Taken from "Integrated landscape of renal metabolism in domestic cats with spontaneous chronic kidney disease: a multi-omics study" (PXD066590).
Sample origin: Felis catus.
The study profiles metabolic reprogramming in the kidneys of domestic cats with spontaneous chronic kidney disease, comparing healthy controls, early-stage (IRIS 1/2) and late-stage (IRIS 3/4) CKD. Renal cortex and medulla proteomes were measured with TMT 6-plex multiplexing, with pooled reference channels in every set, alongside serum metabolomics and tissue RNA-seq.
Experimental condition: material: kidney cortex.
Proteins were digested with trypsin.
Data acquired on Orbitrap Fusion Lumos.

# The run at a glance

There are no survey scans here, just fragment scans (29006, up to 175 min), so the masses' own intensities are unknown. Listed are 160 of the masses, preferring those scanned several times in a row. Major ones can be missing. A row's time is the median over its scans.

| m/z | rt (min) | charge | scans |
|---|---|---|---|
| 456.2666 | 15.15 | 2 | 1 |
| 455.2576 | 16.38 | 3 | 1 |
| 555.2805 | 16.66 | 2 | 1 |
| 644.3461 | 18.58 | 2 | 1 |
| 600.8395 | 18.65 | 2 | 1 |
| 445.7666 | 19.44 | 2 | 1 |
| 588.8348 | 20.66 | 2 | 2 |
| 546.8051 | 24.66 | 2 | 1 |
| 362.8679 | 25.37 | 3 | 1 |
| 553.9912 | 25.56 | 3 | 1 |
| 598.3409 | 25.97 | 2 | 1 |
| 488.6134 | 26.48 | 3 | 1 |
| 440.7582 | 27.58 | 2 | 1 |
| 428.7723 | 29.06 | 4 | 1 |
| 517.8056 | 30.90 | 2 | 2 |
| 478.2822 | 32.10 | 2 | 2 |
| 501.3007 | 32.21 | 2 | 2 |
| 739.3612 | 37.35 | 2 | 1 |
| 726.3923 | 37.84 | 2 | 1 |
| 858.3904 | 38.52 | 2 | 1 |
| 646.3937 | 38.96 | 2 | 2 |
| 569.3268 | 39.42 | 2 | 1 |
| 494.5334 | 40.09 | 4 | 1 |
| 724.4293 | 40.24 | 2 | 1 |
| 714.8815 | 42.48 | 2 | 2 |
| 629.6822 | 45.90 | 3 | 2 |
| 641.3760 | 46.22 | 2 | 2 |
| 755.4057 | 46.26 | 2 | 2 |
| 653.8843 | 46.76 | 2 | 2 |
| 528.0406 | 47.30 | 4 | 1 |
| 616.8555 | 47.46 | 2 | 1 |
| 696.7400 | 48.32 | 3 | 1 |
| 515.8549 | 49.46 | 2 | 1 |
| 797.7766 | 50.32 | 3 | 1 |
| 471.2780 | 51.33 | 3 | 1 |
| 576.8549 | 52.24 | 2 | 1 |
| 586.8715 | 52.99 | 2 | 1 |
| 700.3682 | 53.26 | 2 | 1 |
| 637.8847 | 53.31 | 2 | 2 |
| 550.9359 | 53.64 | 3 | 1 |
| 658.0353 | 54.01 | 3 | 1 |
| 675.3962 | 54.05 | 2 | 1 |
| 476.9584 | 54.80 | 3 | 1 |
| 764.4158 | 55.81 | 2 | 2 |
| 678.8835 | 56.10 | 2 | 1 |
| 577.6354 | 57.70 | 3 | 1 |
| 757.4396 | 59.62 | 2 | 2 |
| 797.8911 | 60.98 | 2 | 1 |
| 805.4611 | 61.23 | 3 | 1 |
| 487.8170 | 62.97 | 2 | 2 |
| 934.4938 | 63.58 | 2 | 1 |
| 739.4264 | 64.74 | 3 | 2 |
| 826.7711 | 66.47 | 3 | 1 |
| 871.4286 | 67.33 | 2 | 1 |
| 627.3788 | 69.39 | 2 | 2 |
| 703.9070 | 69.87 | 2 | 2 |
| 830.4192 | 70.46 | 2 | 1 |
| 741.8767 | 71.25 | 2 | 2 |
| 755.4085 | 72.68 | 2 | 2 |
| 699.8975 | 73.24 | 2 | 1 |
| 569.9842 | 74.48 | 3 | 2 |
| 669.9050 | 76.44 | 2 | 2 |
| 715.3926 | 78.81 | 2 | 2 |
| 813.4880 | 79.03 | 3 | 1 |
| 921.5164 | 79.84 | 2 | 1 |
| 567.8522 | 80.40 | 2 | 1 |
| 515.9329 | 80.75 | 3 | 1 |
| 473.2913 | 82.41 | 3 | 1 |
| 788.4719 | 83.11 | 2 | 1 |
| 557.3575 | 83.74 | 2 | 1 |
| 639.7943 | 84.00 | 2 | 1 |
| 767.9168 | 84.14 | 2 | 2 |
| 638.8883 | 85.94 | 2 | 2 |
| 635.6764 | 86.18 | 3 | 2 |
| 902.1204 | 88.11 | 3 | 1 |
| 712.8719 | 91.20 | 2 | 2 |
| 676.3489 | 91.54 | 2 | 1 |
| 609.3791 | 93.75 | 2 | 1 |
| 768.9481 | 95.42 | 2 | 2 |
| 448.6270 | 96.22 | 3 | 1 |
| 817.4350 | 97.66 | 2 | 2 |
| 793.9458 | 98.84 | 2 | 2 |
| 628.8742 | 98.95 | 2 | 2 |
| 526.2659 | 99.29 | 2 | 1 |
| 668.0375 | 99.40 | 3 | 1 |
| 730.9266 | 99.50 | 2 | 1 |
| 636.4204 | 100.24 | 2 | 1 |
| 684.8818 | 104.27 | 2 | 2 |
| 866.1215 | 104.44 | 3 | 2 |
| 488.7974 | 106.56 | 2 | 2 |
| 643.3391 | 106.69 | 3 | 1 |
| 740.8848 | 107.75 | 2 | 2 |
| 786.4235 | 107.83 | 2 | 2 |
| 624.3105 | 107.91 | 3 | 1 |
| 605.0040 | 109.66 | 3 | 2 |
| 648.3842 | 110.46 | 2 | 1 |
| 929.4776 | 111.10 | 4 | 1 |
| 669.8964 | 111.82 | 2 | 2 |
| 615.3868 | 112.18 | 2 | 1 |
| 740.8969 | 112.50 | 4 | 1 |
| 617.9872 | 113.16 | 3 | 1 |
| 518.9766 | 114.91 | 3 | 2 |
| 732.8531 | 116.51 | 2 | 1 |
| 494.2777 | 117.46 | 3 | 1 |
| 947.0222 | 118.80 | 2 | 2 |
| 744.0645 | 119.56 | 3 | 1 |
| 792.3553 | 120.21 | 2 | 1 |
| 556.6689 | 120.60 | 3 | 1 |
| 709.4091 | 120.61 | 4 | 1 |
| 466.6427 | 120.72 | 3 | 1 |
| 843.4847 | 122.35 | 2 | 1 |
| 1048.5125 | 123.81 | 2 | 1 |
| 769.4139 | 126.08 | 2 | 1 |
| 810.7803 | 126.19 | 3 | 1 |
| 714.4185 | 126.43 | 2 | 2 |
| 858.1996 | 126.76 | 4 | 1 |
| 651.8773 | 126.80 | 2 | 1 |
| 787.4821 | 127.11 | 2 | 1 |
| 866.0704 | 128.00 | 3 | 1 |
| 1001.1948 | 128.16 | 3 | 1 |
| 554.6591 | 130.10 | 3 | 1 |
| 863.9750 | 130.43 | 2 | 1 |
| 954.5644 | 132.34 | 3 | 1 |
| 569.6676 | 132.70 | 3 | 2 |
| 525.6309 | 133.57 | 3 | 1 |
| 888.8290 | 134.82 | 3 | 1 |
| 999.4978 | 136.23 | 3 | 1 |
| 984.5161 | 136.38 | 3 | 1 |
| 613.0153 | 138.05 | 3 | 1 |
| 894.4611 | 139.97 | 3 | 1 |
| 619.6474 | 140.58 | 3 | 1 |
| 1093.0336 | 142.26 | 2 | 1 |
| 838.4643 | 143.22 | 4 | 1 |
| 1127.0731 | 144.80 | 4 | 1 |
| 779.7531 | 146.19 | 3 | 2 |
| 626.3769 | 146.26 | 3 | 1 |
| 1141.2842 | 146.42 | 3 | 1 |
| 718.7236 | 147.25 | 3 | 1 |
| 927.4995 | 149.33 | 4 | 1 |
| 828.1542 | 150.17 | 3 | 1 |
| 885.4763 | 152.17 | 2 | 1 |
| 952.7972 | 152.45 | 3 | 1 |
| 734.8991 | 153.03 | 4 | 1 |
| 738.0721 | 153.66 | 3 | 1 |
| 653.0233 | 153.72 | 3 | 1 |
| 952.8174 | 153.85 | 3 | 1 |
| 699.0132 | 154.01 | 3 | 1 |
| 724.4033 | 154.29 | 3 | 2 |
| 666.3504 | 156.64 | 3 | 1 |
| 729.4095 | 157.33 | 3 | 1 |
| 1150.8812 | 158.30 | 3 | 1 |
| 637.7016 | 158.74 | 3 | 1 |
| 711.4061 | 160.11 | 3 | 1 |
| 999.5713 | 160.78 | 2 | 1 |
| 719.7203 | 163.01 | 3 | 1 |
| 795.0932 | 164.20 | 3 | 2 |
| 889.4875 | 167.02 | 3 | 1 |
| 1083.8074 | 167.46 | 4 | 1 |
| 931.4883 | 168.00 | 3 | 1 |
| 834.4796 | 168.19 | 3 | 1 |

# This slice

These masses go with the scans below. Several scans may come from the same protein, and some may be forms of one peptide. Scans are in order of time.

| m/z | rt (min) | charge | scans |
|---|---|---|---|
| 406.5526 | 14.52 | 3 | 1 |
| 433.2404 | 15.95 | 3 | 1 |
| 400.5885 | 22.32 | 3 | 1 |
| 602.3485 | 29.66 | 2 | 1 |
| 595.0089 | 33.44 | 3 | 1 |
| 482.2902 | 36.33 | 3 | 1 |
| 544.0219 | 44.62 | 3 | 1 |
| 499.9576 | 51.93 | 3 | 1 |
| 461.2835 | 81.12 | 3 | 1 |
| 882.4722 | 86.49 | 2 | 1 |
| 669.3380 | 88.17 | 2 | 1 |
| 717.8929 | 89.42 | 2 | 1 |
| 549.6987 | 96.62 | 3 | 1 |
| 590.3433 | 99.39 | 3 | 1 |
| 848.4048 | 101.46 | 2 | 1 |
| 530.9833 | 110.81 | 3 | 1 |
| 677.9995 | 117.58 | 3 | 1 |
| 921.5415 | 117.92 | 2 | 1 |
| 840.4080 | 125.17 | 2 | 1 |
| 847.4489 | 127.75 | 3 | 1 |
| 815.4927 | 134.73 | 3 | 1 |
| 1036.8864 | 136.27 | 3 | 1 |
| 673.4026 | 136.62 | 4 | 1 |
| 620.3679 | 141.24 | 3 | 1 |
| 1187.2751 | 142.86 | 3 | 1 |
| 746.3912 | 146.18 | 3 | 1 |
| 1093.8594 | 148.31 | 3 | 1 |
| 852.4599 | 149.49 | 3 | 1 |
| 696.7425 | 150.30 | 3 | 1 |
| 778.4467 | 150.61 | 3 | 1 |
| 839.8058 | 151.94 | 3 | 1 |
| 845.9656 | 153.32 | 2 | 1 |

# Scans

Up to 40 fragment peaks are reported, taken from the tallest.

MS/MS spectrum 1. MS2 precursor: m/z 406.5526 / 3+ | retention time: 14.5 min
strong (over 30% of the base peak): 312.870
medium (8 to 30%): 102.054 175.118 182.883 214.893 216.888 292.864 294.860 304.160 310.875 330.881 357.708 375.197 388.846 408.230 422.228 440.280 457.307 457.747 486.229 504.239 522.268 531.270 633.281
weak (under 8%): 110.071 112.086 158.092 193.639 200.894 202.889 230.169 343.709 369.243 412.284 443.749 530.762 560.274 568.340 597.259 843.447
Peptide matches:
  (tmt)-RAQEEAER (99%)
Source protein: FERM domain-containing protein (EZR, A0ABI7YAT5)
Fragment matches:
- imm(E), 102.054
- imm(R-NH3), 112.086
- y1-NH3, 158.092
- y1, 175.118
- b1^2, 193.639
- intact tag, 230.169
- y2, 304.160
- b4^2, 357.708
- y3, 375.197
- b5^2, 422.228
- b2-NH3, 440.280
- b2, 457.307
- b6^2, 457.747
- y4-H2O, 486.229
- y4, 504.239
- b7^2, 522.268
- b3-NH3, 568.340
- y5, 633.281
- b5, 843.447

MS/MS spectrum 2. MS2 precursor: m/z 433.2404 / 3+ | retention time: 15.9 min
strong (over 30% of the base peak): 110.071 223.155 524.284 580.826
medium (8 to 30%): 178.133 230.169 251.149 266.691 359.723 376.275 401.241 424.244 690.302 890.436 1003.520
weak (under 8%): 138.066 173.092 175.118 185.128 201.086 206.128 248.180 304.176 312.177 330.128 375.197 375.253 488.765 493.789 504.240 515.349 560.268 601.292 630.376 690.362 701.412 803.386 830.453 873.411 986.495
Peptide matches: unassigned

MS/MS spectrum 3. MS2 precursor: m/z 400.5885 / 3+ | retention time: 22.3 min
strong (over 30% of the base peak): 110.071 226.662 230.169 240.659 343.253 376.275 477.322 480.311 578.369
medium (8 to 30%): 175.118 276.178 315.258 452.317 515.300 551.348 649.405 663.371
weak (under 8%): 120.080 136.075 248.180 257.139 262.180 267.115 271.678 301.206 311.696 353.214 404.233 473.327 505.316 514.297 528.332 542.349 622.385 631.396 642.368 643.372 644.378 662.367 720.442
Peptide matches:
  (tmt)-LHAATTK(tmt) (99%)
Source protein: V-type proton ATPase subunit C (ATP6V1C1, A0ABI7Y5Y2)
Fragment matches:
- imm(H), 110.071
- intact tag, 230.169
- b2^2, 240.659
- b3^2, 276.178
- b4^2, 311.696
- a1, 315.258
- b1, 343.253
- b5-H2O^2, 353.214
- y1, 376.275
- a2, 452.317
- y2, 477.322
- b2, 480.311
- b3, 551.348
- y3, 578.369
- b4, 622.385
- y4-H2O, 631.396
- y4, 649.405
- y5, 720.442

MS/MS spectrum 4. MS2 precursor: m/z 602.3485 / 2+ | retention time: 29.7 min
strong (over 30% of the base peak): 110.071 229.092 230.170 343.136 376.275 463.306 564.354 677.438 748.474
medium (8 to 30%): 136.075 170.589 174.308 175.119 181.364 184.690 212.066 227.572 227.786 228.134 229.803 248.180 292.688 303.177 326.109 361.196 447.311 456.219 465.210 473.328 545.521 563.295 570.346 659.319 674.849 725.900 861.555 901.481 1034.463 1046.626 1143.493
Peptide matches:
  NNNLAITSK(tmt) (99%)
Source protein: V-type proton ATPase subunit C (ATP6V1C1, A0ABI7Y5Y2)
Fragment matches:
- b2-NH3, 212.066
- NL internal, 228.134
- b2, 229.092
- intact tag, 230.170
- b3-NH3, 326.109
- b3, 343.136
- y1, 376.275
- b4, 456.219
- y2, 463.306
- y3, 564.354
- y4, 677.438
- y5, 748.474
- y6, 861.555

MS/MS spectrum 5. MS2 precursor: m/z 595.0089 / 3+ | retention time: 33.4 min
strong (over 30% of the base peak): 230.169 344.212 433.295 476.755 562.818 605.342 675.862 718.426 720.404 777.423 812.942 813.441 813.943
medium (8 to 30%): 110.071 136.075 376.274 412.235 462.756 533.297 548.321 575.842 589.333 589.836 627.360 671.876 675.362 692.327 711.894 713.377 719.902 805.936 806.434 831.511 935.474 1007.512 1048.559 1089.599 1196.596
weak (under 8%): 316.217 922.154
Peptide matches:
  (tmt)-NPPREEIIGDGK(tmt) (99%)
Source protein: Endoribonuclease LACTB2 (LACTB2, A0ABI7W6Y1)
Fragment matches:
- intact tag, 230.169
- a1, 316.217
- b1, 344.212
- y1, 376.274
- b5^2, 412.235
- y2, 433.295
- b6^2, 476.755
- b7^2, 533.297
- y3, 548.321
- prec-NH3^3, 589.333
- b8^2, 589.836
- y4, 605.342
- y10^2, 671.876
- b10^2, 675.862
- y11-NH3^2, 711.894
- y5, 718.426
- y11^2, 720.404
- b5-NH3, 806.434
- y6, 831.511
- b6-NH3, 935.474
- b7-NH3, 1048.559
- y8, 1089.599

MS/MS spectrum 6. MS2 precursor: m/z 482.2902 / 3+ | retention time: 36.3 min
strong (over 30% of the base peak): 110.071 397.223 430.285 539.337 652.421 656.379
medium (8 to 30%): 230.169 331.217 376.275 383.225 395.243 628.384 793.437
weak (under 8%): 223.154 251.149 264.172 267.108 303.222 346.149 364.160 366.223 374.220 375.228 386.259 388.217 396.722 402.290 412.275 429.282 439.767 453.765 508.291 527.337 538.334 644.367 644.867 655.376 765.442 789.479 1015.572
Peptide matches:
  (tmt)-TVPEHLYK(tmt) (99%)
Source protein: Endoribonuclease LACTB2 (LACTB2, A0ABI7W6Y1)
Fragment matches:
- imm(H), 110.071
- HL-CO internal, 223.154
- intact tag, 230.169
- HL internal, 251.149
- EH internal, 267.108
- a1, 303.222
- b1, 331.217
- PEH-H2O internal, 346.149
- PEH internal, 364.160
- y1, 376.275
- b5-H2O^2, 388.217
- y4^2, 395.243
- b5^2, 397.223
- a2, 402.290
- b2-H2O, 412.275
- b2, 430.285
- b6^2, 453.765
- y6^2, 508.291
- b3, 527.337
- y2, 539.337
- a4, 628.384
- y3, 652.421
- b4, 656.379
- a5, 765.442
- y4, 789.479
- b5, 793.437
- y6, 1015.572

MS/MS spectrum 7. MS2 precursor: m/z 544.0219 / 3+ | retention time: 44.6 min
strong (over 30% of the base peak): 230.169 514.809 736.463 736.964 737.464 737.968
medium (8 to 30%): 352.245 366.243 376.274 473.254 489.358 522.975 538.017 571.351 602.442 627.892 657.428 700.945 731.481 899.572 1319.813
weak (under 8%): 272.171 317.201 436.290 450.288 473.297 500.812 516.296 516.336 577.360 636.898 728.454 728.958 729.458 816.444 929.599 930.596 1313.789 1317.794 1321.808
Peptide matches:
  (tmt)-SGK(tmt)PAELLK(tmt) (99%)
Source protein: Transketolase (TKT, A0ABI7YVR3)
Fragment matches:
- intact tag, 230.169
- b1, 317.201
- b3^2, 366.243
- y1, 376.274
- b5^2, 450.288
- y2, 489.358
- b6^2, 514.809
- prec-H2O^3, 538.017
- b7^2, 571.351
- y3, 602.442
- b8^2, 627.892
- y8^2, 657.428
- b3, 731.481
- b5, 899.572

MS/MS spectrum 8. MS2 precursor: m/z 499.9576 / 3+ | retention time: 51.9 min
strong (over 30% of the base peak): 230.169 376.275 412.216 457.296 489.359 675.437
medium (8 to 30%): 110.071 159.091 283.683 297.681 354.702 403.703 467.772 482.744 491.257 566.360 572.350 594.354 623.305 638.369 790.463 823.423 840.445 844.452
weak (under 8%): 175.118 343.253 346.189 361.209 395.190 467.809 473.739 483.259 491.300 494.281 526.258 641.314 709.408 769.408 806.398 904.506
Peptide matches:
  (tmt)-LNHNDWIK(tmt) (99%)
Source protein: V-type proton ATPase subunit C (ATP6V1C1, A0ABI7Y5Y2)
Fragment matches:
- imm(H), 110.071
- imm(W), 159.091
- intact tag, 230.169
- b3^2, 297.681
- b1, 343.253
- b4-NH3^2, 346.189
- b4^2, 354.702
- y1, 376.275
- b5-NH3^2, 403.703
- b5^2, 412.216
- b2, 457.296
- y2, 489.359
- prec-NH3^3, 494.281
- a3, 566.360
- b3, 594.354
- y3, 675.437
- y4, 790.463
- b5-NH3, 806.398
- b5, 823.423
- y5, 904.506

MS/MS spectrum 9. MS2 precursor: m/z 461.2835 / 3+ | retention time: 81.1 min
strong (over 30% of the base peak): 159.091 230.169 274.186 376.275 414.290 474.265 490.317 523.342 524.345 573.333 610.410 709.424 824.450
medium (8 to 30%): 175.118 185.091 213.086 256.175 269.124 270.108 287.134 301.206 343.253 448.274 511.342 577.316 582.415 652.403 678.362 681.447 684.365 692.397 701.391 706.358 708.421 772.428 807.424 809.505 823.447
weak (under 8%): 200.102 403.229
Peptide matches:
  (tmt)-LAPVAQVAEVR (99%)
Source protein: Nicotinate-nucleotide pyrophosphorylase [carboxylating] (QPRT, A0ABI8AAB2)
Fragment matches:
- y1, 175.118
- intact tag, 230.169
- y2-H2O, 256.175
- y2, 274.186
- b1, 343.253
- y3, 403.229
- b2, 414.290
- y4, 474.265
- b3, 511.342
- y5, 573.333
- a4, 582.415
- b4, 610.410
- b5, 681.447
- y6-NH3, 684.365
- y6, 701.391
- y7, 772.428
- b6, 809.505

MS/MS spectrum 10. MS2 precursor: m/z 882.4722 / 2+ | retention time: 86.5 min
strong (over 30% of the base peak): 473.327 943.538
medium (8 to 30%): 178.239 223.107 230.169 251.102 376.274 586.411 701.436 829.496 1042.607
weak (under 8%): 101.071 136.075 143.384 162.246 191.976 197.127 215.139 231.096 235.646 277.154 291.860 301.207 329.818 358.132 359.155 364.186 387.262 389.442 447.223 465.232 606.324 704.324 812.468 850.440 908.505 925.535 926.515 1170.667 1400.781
Peptide matches:
  SYLTEQVNQDLPK(tmt) (99%)
Source protein: phosphoenolpyruvate carboxykinase (GTP) (PCK2, A0ABI7ZXR9)
Fragment matches:
- imm(Q), 101.071
- imm(Y), 136.075
- LT-H2O internal, 197.127
- LT internal, 215.139
- a2, 223.107
- intact tag, 230.169
- TE internal, 231.096
- b2, 251.102
- YL internal, 277.154
- NQD internal, 358.132
- TEQ internal, 359.155
- b3, 364.186
- y1, 376.274
- b4-H2O, 447.223
- b4, 465.232
- y2, 473.327
- y3, 586.411
- y4, 701.436
- b6-H2O, 704.324
- y5-NH3, 812.468
- y5, 829.496
- y6-H2O, 925.535
- y6-NH3, 926.515
- y6, 943.538
- y7, 1042.607
- y8, 1170.667

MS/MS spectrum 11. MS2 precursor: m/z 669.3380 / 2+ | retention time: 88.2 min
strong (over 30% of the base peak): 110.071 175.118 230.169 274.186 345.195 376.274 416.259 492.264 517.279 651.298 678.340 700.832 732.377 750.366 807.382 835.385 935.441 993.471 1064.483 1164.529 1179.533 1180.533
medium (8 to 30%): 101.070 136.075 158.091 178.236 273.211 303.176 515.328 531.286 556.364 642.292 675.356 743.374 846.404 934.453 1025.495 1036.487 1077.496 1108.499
Peptide matches:
  (tmt)-DFWEQEVR (99%)
Source protein: phosphoenolpyruvate carboxykinase (GTP) (PCK2, A0ABI7ZXR9)
Fragment matches:
- imm(Q), 101.070
- y1-NH3, 158.091
- y1, 175.118
- intact tag, 230.169
- y2, 274.186
- b1, 345.195
- b2, 492.264
- y4, 531.286
- b3, 678.340
- b4, 807.382
- y6, 846.404
- b5, 935.441
- y7, 993.471
- a6, 1036.487
- b6, 1064.483

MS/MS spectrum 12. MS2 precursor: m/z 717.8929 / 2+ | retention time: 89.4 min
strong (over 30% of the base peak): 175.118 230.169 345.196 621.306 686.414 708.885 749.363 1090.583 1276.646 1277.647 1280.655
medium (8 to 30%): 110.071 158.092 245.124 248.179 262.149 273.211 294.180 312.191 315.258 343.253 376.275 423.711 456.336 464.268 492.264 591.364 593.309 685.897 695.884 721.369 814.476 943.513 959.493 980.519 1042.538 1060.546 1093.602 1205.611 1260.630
Peptide matches:
  (tmt)-DFEQPLTISR (99%)
Source protein: PDZ and LIM domain 1 (PDLIM1, A0ABI7XWP8)
Fragment matches:
- y1-NH3, 158.092
- y1, 175.118
- intact tag, 230.169
- y2-NH3, 245.124
- y2, 262.149
- PLT-H2O internal, 294.180
- PLT internal, 312.191
- b1, 345.196
- a2, 464.268
- b2, 492.264
- a3, 593.309
- b3, 621.306
- y6, 686.414
- prec-H2O^2, 708.885
- a4, 721.369
- b4, 749.363
- y7, 814.476
- y8, 943.513
- b6, 959.493
- b7-H2O, 1042.538
- b7, 1060.546
- y9, 1090.583

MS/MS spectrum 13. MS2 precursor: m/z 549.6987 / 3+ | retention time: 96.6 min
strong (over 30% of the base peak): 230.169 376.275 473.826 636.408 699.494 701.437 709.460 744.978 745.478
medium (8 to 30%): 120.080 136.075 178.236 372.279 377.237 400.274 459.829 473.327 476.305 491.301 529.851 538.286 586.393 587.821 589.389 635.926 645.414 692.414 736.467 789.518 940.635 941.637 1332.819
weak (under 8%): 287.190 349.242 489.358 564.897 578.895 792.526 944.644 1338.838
Peptide matches:
  (tmt)-FVIK(tmt)PIDK(tmt) (99%)
Source protein: FERM domain-containing protein (EZR, A0ABI7YAT5)
Fragment matches:
- imm(F), 120.080
- intact tag, 230.169
- a1, 349.242
- y1, 376.275
- b1, 377.237
- b4^2, 473.826
- b2, 476.305
- y2, 491.301
- y5^2, 529.851
- b6^2, 578.895
- y6^2, 586.393
- b3, 589.389
- y7^2, 635.926
- b7^2, 636.408
- y4, 701.437

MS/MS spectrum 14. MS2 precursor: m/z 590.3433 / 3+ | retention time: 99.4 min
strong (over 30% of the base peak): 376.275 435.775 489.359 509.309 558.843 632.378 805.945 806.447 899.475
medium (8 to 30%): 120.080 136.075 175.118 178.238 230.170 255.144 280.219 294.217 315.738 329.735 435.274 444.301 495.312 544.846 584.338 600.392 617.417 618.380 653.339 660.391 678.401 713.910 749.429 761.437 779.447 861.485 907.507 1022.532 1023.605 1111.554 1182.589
Peptide matches:
  (tmt)-K(tmt)APDFVFYAPR (99%)
Source protein: FERM domain-containing protein (EZR, A0ABI7YAT5)
Fragment matches:
- imm(F), 120.080
- imm(Y), 136.075
- y1, 175.118
- intact tag, 230.170
- y2-NH3, 255.144
- b1^2, 294.217
- b2^2, 329.735
- b4^2, 435.775
- b5^2, 509.309
- b6^2, 558.843
- prec-H2O^3, 584.338
- b7^2, 632.378
- y5, 653.339
- b8^2, 713.910
- b9^2, 749.429
- y7, 899.475
- y9, 1111.554
- y10, 1182.589

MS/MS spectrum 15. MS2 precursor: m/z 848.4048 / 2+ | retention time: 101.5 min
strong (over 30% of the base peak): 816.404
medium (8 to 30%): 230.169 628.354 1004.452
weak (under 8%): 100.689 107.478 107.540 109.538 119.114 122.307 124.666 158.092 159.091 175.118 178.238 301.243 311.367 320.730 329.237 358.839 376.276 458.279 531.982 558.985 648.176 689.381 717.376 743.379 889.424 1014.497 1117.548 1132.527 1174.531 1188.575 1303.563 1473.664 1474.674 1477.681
Peptide matches:
  (tmt)-VEC(cam)VGDDIAWM(ox)R (99%)
Source protein: phosphoenolpyruvate carboxykinase (GTP) (PCK2, A0ABI7ZXR9)
Fragment matches:
- y1-NH3, 158.092
- imm(W), 159.091
- y1, 175.118
- intact tag, 230.169
- a1, 301.243
- b1, 329.237
- b2, 458.279
- y5-CH4SO, 628.354
- a4, 689.381
- b4, 717.376
- y6-CH4SO, 743.379
- prec-CH4SO^2, 816.404
- b6, 889.424
- b7, 1004.452
- y9-CH4SO, 1014.497
- y10-CH4SO, 1174.531
- b9, 1188.575
- y11-CH4SO, 1303.563

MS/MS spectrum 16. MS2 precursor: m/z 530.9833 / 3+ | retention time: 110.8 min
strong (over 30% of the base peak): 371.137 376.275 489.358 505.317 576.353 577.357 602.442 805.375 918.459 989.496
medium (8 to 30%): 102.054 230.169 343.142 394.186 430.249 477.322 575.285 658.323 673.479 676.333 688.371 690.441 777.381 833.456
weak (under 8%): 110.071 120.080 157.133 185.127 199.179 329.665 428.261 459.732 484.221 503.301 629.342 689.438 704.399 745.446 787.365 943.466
Peptide matches:
  (tmt)-ESETELALLK(tmt) (99%)
Source protein: MRH domain-containing protein (M6PR, A0ABI7ZR65)
Fragment matches:
- imm(E), 102.054
- LA-CO internal, 157.133
- LA internal, 185.127
- intact tag, 230.169
- y1, 376.275
- y2, 489.358
- b3, 575.285
- y3, 602.442
- b4-H2O, 658.323
- y4, 673.479
- b4, 676.333
- a5, 777.381
- b5-H2O, 787.365
- b5, 805.375
- b6, 918.459
- b7, 989.496

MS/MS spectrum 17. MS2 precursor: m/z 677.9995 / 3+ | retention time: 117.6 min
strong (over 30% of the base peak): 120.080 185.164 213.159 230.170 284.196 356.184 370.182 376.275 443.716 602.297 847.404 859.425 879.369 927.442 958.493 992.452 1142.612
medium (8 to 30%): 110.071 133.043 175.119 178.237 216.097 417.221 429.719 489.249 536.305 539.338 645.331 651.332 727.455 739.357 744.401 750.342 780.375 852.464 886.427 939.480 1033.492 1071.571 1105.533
Peptide matches:
  (tmt)-DEAGHFLWPGFGENAR (99%)
Source protein: phosphoenolpyruvate carboxykinase (GTP) (PCK2, A0ABI7ZXR9)
Fragment matches:
- imm(H), 110.071
- imm(F), 120.080
- y1, 175.119
- intact tag, 230.170
- b5^2, 370.182
- b6^2, 443.716
- b4, 602.297
- b5, 739.357
- y8, 847.404
- b6, 886.427
- y9, 1033.492

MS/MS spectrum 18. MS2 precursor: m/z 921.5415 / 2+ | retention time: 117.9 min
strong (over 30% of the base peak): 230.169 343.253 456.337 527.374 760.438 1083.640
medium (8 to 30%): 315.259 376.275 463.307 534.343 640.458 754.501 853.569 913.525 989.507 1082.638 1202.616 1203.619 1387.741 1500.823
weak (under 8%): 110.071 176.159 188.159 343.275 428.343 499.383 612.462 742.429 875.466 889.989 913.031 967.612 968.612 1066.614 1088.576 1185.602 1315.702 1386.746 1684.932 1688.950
Peptide matches:
  (tmt)-IIAINVNDPEASK(tmt) (99%)
Source protein: inorganic diphosphatase (PPA2, A0ABI7ZF46)
Fragment matches:
- intact tag, 230.169
- a1, 315.259
- b1, 343.253
- y1, 376.275
- a2, 428.343
- b2, 456.337
- y2, 463.307
- a3, 499.383
- b3, 527.374
- y3, 534.343
- a4, 612.462
- b4, 640.458
- y5-H2O, 742.429
- b5, 754.501
- y5, 760.438
- b6, 853.569
- y6, 875.466
- prec-NH3^2, 913.031
- b7, 967.612
- b7 13C, 968.612
- y7, 989.507
- b8, 1082.638
- y8, 1088.576
- y9-NH3, 1185.602
- y9, 1202.616
- y10, 1315.702
- y11, 1386.746

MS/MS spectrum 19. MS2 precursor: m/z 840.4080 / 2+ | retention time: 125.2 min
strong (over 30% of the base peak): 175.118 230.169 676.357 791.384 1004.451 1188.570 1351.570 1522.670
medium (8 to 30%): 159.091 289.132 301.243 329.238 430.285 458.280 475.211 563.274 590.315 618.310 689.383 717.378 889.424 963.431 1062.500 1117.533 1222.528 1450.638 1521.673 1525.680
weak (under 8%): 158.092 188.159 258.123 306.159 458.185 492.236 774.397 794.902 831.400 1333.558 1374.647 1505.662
Against scan 15, the neutral mass is about 15.99 Da lighter. Recurring here: scan 15's b1, b2, b4, b6, b7, b9 and y1.
Peptide matches:
  (tmt)-VEC(cam)VGDDIAWMR (99%)
Source protein: phosphoenolpyruvate carboxykinase (GTP) (PCK2, A0ABI7ZXR9)
Fragment matches:
- y1-NH3, 158.092
- imm(W), 159.091
- y1, 175.118
- intact tag, 230.169
- AW internal, 258.123
- y2-NH3, 289.132
- a1, 301.243
- y2, 306.159
- b1, 329.238
- a2, 430.285
- b2, 458.280
- y3-NH3, 475.211
- y3, 492.236
- y4, 563.274
- a3, 590.315
- b3, 618.310
- y5, 676.357
- a4, 689.383
- b4, 717.378
- b5, 774.397
- y6, 791.384
- prec-H2O^2, 831.400
- b6, 889.424
- y8, 963.431
- b7, 1004.451
- y9, 1062.500
- b8, 1117.533
- b9, 1188.570
- y10, 1222.528
- y11-H2O, 1333.558
- y11, 1351.570
- b10, 1374.647

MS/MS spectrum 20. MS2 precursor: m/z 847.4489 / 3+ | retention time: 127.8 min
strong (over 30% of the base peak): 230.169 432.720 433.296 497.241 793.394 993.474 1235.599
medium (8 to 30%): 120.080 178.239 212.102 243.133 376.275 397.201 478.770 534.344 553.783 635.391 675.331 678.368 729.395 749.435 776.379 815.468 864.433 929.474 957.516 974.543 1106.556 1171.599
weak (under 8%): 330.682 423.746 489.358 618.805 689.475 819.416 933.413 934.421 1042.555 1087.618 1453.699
Peptide matches:
  (tmt)-VTTM(ox)DAELEFAIQPNTTGK(tmt) (99%)
Source protein: FERM domain-containing protein (EZR, A0ABI7YAT5)
Fragment matches:
- imm(F), 120.080
- PN internal, 212.102
- intact tag, 230.169
- EL internal, 243.133
- y1, 376.275
- y6^2, 423.746
- y2, 433.296
- y7-H2O^2, 478.770
- y3, 534.344
- y4, 635.391
- b4, 678.368
- b5-CH4SO, 729.395
- y5, 749.435
- b5, 793.394
- b6, 864.433
- b7-CH4SO, 929.474
- y7-NH3, 957.516
- y7, 974.543
- b7, 993.474
- b8-CH4SO, 1042.555
- b8, 1106.556
- b9-CH4SO, 1171.599
- b9, 1235.599
- b11, 1453.699

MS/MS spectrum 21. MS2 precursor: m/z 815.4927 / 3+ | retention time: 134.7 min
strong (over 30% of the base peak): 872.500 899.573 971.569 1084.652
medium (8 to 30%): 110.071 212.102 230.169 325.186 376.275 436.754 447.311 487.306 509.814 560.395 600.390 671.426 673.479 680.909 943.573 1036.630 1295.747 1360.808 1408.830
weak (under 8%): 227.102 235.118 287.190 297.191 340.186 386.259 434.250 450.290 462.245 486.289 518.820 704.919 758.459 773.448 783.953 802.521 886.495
Peptide matches:
  (tmt)-GVTIASGGVLPNIHPELLAK(tmt) (99%)
Source protein: Core histone macro-H2A (MACROH2A1, A0ABI7XPM0)
Fragment matches:
- imm(H), 110.071
- PN internal, 212.102
- PE internal, 227.102
- intact tag, 230.169
- HP internal, 235.118
- b1, 287.190
- LPN internal, 325.186
- PEL internal, 340.186
- y1, 376.275
- b2, 386.259
- y2, 447.311
- y6^2, 450.290
- PNIH internal, 462.245
- b3, 487.306
- y7-H2O^2, 509.814
- y7^2, 518.820
- y3, 560.395
- b4, 600.390
- b5, 671.426
- y4, 673.479
- y10^2, 680.909
- b6, 758.459
- b14^2, 773.448
- y5, 802.521
- b8, 872.500
- b16^2, 886.495
- y6, 899.573
- a9, 943.573
- b9, 971.569
- y7, 1036.630
- b10, 1084.652
- b12, 1295.747
- y10, 1360.808
- b13, 1408.830

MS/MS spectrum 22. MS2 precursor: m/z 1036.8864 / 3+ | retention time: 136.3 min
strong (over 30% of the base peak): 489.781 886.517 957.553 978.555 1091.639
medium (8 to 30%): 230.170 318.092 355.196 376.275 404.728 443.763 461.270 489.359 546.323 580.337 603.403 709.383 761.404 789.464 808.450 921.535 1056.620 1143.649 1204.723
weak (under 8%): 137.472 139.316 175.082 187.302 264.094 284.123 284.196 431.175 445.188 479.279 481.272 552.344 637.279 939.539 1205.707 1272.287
Peptide matches:
  (tmt)-HNVEVLGILSDDVETDSVAPGENLK(tmt) (99%)
Source protein: Tr-type G domain-containing protein (GSPT1, A0ABI7W9G8)
Fragment matches:
- intact tag, 230.170
- PGE internal, 284.123
- LGI internal, 284.196
- SDD internal, 318.092
- b4^2, 355.196
- y1, 376.275
- b5^2, 404.728
- LSDD internal, 431.175
- y6^2, 443.763
- b6^2, 461.270
- y7^2, 479.279
- b2, 481.272
- y2, 489.359
- b7^2, 489.781
- b8^2, 546.323
- a3, 552.344
- b3, 580.337
- y3, 603.403
- b4, 709.383
- b12^2, 761.404
- y5, 789.464
- b5, 808.450
- y6, 886.517
- b6, 921.535
- y7-H2O, 939.539
- y7, 957.553
- b7, 978.555
- y8, 1056.620
- b8, 1091.639
- y9, 1143.649
- b9, 1204.723

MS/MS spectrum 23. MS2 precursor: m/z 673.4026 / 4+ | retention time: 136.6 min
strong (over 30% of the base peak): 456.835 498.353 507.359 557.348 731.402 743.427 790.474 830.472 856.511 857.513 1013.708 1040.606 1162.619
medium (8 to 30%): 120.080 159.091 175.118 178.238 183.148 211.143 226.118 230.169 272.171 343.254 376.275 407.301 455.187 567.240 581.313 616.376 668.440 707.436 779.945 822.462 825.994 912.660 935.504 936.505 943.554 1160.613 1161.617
Peptide matches:
  (tmt)-K(tmt)ILVTPPQEDAPLVDITNIR (99%)
Source protein: Transketolase (TKT, A0ABI7YVR3)
Fragment matches:
- y1, 175.118
- PL-CO internal, 183.148
- PL internal, 211.143
- PQ internal, 226.118
- intact tag, 230.169
- b3^2, 407.301
- b4^2, 456.835
- b5-H2O^2, 498.353
- b5^2, 507.359
- PPQED internal, 567.240
- y5, 616.376
- b8^2, 668.440
- y6, 731.402
- b10^2, 790.474
- b11^2, 825.994
- y7, 830.472
- b4, 912.660
- y8, 943.554
- b5, 1013.708
- y9, 1040.606
Probable second peptide in the scan: (tmt)-IVDWLPQNDLLAHPR/3 at m/z 672.71, with y2 272.171, b3 557.348, b4 743.427, b5 856.511, y8 935.504, y10 1160.613

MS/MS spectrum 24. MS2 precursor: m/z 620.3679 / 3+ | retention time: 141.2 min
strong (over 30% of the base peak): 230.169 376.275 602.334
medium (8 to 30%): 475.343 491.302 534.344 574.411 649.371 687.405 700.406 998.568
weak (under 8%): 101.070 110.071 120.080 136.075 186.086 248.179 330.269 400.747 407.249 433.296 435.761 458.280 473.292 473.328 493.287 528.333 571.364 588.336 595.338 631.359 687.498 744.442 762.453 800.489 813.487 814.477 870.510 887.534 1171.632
Peptide matches:
  (tmt)-EVLELGQVLDTGK(tmt) (99%)
Source protein: Canopy FGF signaling regulator 4 (CNPY4, A0ABI7W5M9)
Fragment matches:
- imm(Q), 101.070
- GQ internal, 186.086
- intact tag, 230.169
- y1, 376.275
- y2, 433.296
- b2, 458.280
- y3, 534.344
- b3, 571.364
- y4-H2O, 631.359
- y4, 649.371
- b4, 700.406
- y5-H2O, 744.442
- y5, 762.453
- b5, 813.487
- b6, 870.510
- b7, 998.568
Probable second peptide in the scan: (tmt)-VMQVLNADAIVVK(tmt)/3 at m/z 620.05, with y2 475.343, y3 574.411, b3 588.336, b4 687.405, y4 687.498, b5 800.489, b9 1171.632

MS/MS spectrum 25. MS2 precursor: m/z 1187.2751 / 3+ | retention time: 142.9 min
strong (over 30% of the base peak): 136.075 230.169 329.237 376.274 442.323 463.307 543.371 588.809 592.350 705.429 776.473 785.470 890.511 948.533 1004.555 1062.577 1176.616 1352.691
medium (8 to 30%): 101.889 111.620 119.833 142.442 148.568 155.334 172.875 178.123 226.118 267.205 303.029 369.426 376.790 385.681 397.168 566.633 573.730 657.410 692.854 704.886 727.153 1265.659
Peptide matches:
  (tmt)-VITNQYNNPAGLYSSENISNFNNALESK(tmt) (99%)
Source protein: PDZ and LIM domain 1 (PDLIM1, A0ABI7XWP8)
Fragment matches:
- imm(Y), 136.075
- PAG internal, 226.118
- intact tag, 230.169
- b1, 329.237
- y1, 376.274
- b2, 442.323
- y2, 463.307
- b3, 543.371
- y3, 592.350
- b4, 657.410
- y4, 705.429
- y5, 776.473
- b5, 785.470
- y6, 890.511
- b6, 948.533
- y7, 1004.555
- b7, 1062.577
- b8, 1176.616
- y9, 1265.659
- y10, 1352.691

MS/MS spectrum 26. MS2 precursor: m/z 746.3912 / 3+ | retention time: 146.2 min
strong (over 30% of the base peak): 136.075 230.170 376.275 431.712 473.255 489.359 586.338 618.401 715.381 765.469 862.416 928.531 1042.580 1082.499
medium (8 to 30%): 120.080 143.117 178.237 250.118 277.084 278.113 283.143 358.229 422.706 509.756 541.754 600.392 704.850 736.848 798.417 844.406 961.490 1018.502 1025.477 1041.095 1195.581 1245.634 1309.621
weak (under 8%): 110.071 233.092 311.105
Peptide matches:
  (tmt)-QDLEM(ox)YGINYFEIK(tmt) (99%)
Source protein: FERM domain-containing protein (EZR, A0ABI7YAT5)
Fragment matches:
- imm(F), 120.080
- imm(Y), 136.075
- intact tag, 230.170
- NY-CO internal, 250.118
- EM(ox) internal, 277.084
- NY internal, 278.113
- M(ox)Y internal, 311.105
- b1, 358.229
- y1, 376.275
- b2, 473.255
- y2, 489.359
- b3, 586.338
- y3-H2O, 600.392
- y3, 618.401
- b4, 715.381
- y4, 765.469
- b5-CH4SO, 798.417
- b5-H2O, 844.406
- b5, 862.416
- y5, 928.531
- b7-CH4SO, 1018.502
- b6, 1025.477
- y6, 1042.580
- b7, 1082.499
- b8, 1195.581
- b9-CH4SO, 1245.634
- b9, 1309.621

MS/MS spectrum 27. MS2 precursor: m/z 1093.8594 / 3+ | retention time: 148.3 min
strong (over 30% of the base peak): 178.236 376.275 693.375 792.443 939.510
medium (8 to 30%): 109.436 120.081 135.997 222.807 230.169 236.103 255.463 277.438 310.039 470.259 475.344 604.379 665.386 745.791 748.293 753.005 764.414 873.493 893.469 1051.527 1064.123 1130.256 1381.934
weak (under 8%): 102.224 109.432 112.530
Peptide matches: no peptide assigned

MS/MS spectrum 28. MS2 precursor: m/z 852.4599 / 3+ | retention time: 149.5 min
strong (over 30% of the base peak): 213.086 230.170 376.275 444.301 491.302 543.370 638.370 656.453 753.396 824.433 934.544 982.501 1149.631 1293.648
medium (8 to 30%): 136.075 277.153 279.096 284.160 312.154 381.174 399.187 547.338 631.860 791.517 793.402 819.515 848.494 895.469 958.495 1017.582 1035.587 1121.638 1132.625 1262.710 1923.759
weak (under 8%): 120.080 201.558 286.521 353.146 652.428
Peptide matches:
  (tmt)-TIVLYDTNLPDVSAADFDK(tmt) (99%)
Source protein: Carbohydrate kinase PfkB domain-containing protein (KHK, A0ABI7XFM4)
Fragment matches:
- imm(F), 120.080
- imm(Y), 136.075
- PD internal, 213.086
- intact tag, 230.170
- LY internal, 277.153
- YD internal, 279.096
- PDV internal, 312.154
- y1, 376.275
- PDVS internal, 399.187
- b2, 444.301
- y2, 491.302
- b3, 543.370
- y3, 638.370
- b4, 656.453
- y4, 753.396
- a5, 791.517
- b5, 819.515
- y5, 824.433
- y6, 895.469
- b6, 934.544
- y7, 982.501
- b7-H2O, 1017.582
- b7, 1035.587
- a8, 1121.638
- b8, 1149.631
- b9, 1262.710
- y10, 1293.648

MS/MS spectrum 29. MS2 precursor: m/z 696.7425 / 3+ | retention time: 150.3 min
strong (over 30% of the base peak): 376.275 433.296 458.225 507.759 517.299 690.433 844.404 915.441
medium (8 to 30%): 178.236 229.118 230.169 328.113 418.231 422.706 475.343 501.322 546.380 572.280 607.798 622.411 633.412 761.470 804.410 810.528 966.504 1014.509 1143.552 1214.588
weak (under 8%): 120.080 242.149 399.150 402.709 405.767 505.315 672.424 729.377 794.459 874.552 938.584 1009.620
Peptide matches:
  (tmt)-LGTPVLQALGDGN(deam)FVK(tmt) (85%)
  another sequence or form (15%)
Source protein: phosphoenolpyruvate carboxykinase (GTP) (PCK2, A0ABI7ZXR9)
Fragment matches:
- imm(F), 120.080
- intact tag, 230.169
- y1, 376.275
- y2, 475.343
- b3, 501.322
- y3, 622.411
- y5, 794.459
- b6, 810.528
- b7, 938.584
- y7, 966.504
- b8, 1009.620

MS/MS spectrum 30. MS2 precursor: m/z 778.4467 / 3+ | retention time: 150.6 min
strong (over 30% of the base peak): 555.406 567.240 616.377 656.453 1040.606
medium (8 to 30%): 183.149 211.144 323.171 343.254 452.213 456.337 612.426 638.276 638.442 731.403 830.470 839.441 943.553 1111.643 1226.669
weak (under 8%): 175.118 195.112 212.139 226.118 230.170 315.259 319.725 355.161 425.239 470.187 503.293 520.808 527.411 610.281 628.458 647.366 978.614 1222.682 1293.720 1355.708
Relative to scan 23, this peptide measures about 357.26 Da lighter. Shared peaks include that scan's y1, y5, y6, y7, y8 and y9. Moved by the same mass: scan 23's b4 to 555.406 (b3 here), b5 to 656.453 (b4 here).
Peptide matches:
  (tmt)-ILVTPPQEDAPLVDITNIR (99%)
Source protein: Transketolase (TKT, A0ABI7YVR3)
Fragment matches:
- y1, 175.118
- PL-CO internal, 183.149
- PP internal, 195.112
- PL internal, 211.144
- PQ internal, 226.118
- intact tag, 230.170
- a1, 315.259
- PPQ internal, 323.171
- b1, 343.254
- PQE internal, 355.161
- PLVD internal, 425.239
- PPQE internal, 452.213
- b2, 456.337
- PQED internal, 470.187
- y4, 503.293
- y9^2, 520.808
- a3, 527.411
- b3, 555.406
- PPQED internal, 567.240
- y5, 616.377
- a4, 628.458
- PPQEDA internal, 638.276
- b4-H2O, 638.442
- b4, 656.453
- y6, 731.403
- y7, 830.470
- y15^2, 839.441
- y8, 943.553
- b7, 978.614
- y9, 1040.606
- y10, 1111.643
- b9, 1222.682
- y11, 1226.669
- b10, 1293.720
- y12, 1355.708

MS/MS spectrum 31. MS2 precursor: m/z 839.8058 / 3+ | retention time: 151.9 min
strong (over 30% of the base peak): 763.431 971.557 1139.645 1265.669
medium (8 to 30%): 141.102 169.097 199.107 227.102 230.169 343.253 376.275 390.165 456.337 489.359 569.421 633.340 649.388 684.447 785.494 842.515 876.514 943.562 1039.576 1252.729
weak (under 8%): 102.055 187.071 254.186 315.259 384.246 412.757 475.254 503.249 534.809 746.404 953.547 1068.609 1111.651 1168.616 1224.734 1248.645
Peptide matches:
  (tmt)-ILIDTGEPAIPEYINC(cam)LK(tmt) (99%)
Source protein: Endoribonuclease LACTB2 (LACTB2, A0ABI7W6Y1)
Fragment matches:
- imm(E), 102.055
- PA-CO internal, 141.102
- PA internal, 169.097
- GE internal, 187.071
- EP-CO internal, 199.107
- EP internal, 227.102
- intact tag, 230.169
- a1, 315.259
- b1, 343.253
- y1, 376.275
- PEY internal, 390.165
- b2, 456.337
- y2, 489.359
- IPEY internal, 503.249
- b3, 569.421
- y8^2, 633.340
- y3, 649.388
- b4, 684.447
- y4-NH3, 746.404
- y4, 763.431
- b5, 785.494
- b6, 842.515
- y5, 876.514
- a7, 943.562
- b7-H2O, 953.547
- b7, 971.557
- y6, 1039.576
- b8, 1068.609
- a9, 1111.651
- b9, 1139.645
- y7, 1168.616
- a10, 1224.734
- y8-NH3, 1248.645
- b10, 1252.729
- y8, 1265.669

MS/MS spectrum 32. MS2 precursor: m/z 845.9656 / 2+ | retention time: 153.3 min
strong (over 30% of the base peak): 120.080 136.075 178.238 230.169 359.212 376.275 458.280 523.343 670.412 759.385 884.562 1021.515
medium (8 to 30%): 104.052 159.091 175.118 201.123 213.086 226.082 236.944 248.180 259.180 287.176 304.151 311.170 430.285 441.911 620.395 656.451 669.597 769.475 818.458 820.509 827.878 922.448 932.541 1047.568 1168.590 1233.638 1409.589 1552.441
Peptide matches:
  (tmt)-EVWDYVFFK(tmt) (99%)
Source protein: leucine--tRNA ligase (LARS1, A0ABI7Y1U2)
Fragment matches:
- imm(F), 120.080
- imm(Y), 136.075
- imm(W), 159.091
- intact tag, 230.169
- b1, 359.212
- y1, 376.275
- a2, 430.285
- b2, 458.280
- y2, 523.343
- y3, 670.412
- b4, 759.385
- y4, 769.475
- b5, 922.448
- y5, 932.541
- b6, 1021.515
- y6, 1047.568
- b7, 1168.590
- y7, 1233.638

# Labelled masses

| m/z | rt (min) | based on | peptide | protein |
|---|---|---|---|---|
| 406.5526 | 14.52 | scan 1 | (tmt)-RAQEEAER | EZR |
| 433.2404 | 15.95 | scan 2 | unknown | - |
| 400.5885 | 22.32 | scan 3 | (tmt)-LHAATTK(tmt) | ATP6V1C1 |
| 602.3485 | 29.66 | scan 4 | NNNLAITSK(tmt) | ATP6V1C1 |
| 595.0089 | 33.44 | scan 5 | (tmt)-NPPREEIIGDGK(tmt) | LACTB2 |
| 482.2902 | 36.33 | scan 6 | (tmt)-TVPEHLYK(tmt) | LACTB2 |
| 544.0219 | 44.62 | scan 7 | (tmt)-SGK(tmt)PAELLK(tmt) | TKT |
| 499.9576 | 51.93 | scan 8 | (tmt)-LNHNDWIK(tmt) | ATP6V1C1 |
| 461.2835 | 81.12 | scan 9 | (tmt)-LAPVAQVAEVR | QPRT |
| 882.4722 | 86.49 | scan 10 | SYLTEQVNQDLPK(tmt) | PCK2 |
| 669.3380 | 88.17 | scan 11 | (tmt)-DFWEQEVR | PCK2 |
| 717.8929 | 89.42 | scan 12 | (tmt)-DFEQPLTISR | PDLIM1 |
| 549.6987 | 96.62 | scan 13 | (tmt)-FVIK(tmt)PIDK(tmt) | EZR |
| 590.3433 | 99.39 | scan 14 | (tmt)-K(tmt)APDFVFYAPR | EZR |
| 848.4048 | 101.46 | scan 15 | (tmt)-VEC(cam)VGDDIAWM(ox)R | PCK2 |
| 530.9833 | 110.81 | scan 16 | (tmt)-ESETELALLK(tmt) | M6PR |
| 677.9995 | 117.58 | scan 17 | (tmt)-DEAGHFLWPGFGENAR | PCK2 |
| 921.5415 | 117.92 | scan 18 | (tmt)-IIAINVNDPEASK(tmt) | PPA2 |
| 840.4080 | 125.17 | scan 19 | (tmt)-VEC(cam)VGDDIAWMR | PCK2 |
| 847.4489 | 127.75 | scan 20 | (tmt)-VTTM(ox)DAELEFAIQPNTTGK(tmt) | EZR |
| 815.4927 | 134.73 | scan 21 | (tmt)-GVTIASGGVLPNIHPELLAK(tmt) | MACROH2A1 |
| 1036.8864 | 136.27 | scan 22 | (tmt)-HNVEVLGILSDDVETDSVAPGENLK(tmt) | GSPT1 |
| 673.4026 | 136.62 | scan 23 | (tmt)-K(tmt)ILVTPPQEDAPLVDITNIR | TKT |
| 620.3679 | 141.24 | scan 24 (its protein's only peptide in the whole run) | (tmt)-EVLELGQVLDTGK(tmt) | CNPY4 (rests on one peptide) |
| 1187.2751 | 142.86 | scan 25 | (tmt)-VITNQYNNPAGLYSSENISNFNNALESK(tmt) | PDLIM1 |
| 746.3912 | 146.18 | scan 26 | (tmt)-QDLEM(ox)YGINYFEIK(tmt) | EZR |
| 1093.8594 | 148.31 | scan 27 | unknown | - |
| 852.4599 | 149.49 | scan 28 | (tmt)-TIVLYDTNLPDVSAADFDK(tmt) | KHK |
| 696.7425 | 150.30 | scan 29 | (tmt)-LGTPVLQALGDGN(deam)FVK(tmt) | PCK2 |
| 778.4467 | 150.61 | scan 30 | (tmt)-ILVTPPQEDAPLVDITNIR | TKT |
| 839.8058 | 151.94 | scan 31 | (tmt)-ILIDTGEPAIPEYINC(cam)LK(tmt) | LACTB2 |
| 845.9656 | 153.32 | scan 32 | (tmt)-EVWDYVFFK(tmt) | LARS1 |

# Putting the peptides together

- Scans 1, 13, 14, 20 and 26: 5 peptides of FERM domain-containing protein (EZR, A0ABI7YAT5). These scans cover residues 9-27, 196-209, 255-273 and 381-388 of its 586 residues.
- Scans 3, 4 and 8: 3 peptides of V-type proton ATPase subunit C (ATP6V1C1, A0ABI7Y5Y2). These scans cover residues 22-37 and 192-199 of its 439 residues.
- Scans 5, 6 and 31: 3 peptides of Endoribonuclease LACTB2 (LACTB2, A0ABI7W6Y1). These scans cover residues 43-60, 107-118 and 248-255 of its 288 residues.
- Scans 7, 23 and 30: 3 peptides of Transketolase (TKT, A0ABI7YVR3). These scans cover residues 346-365 and 658-666 of its 686 residues.
- Scans 10, 11, 15, 17, 19 and 29: 5 peptides of phosphoenolpyruvate carboxykinase (GTP) (PCK2, A0ABI7ZXR9). These scans cover residues 194-209, 323-334, 538-553, 601-608 and 612-624 of its 640 residues.
- Scans 12 and 25: 2 peptides of PDZ and LIM domain 1 (PDLIM1, A0ABI7XWP8). These scans cover residues 57-66 and 173-200 of its 363 residues.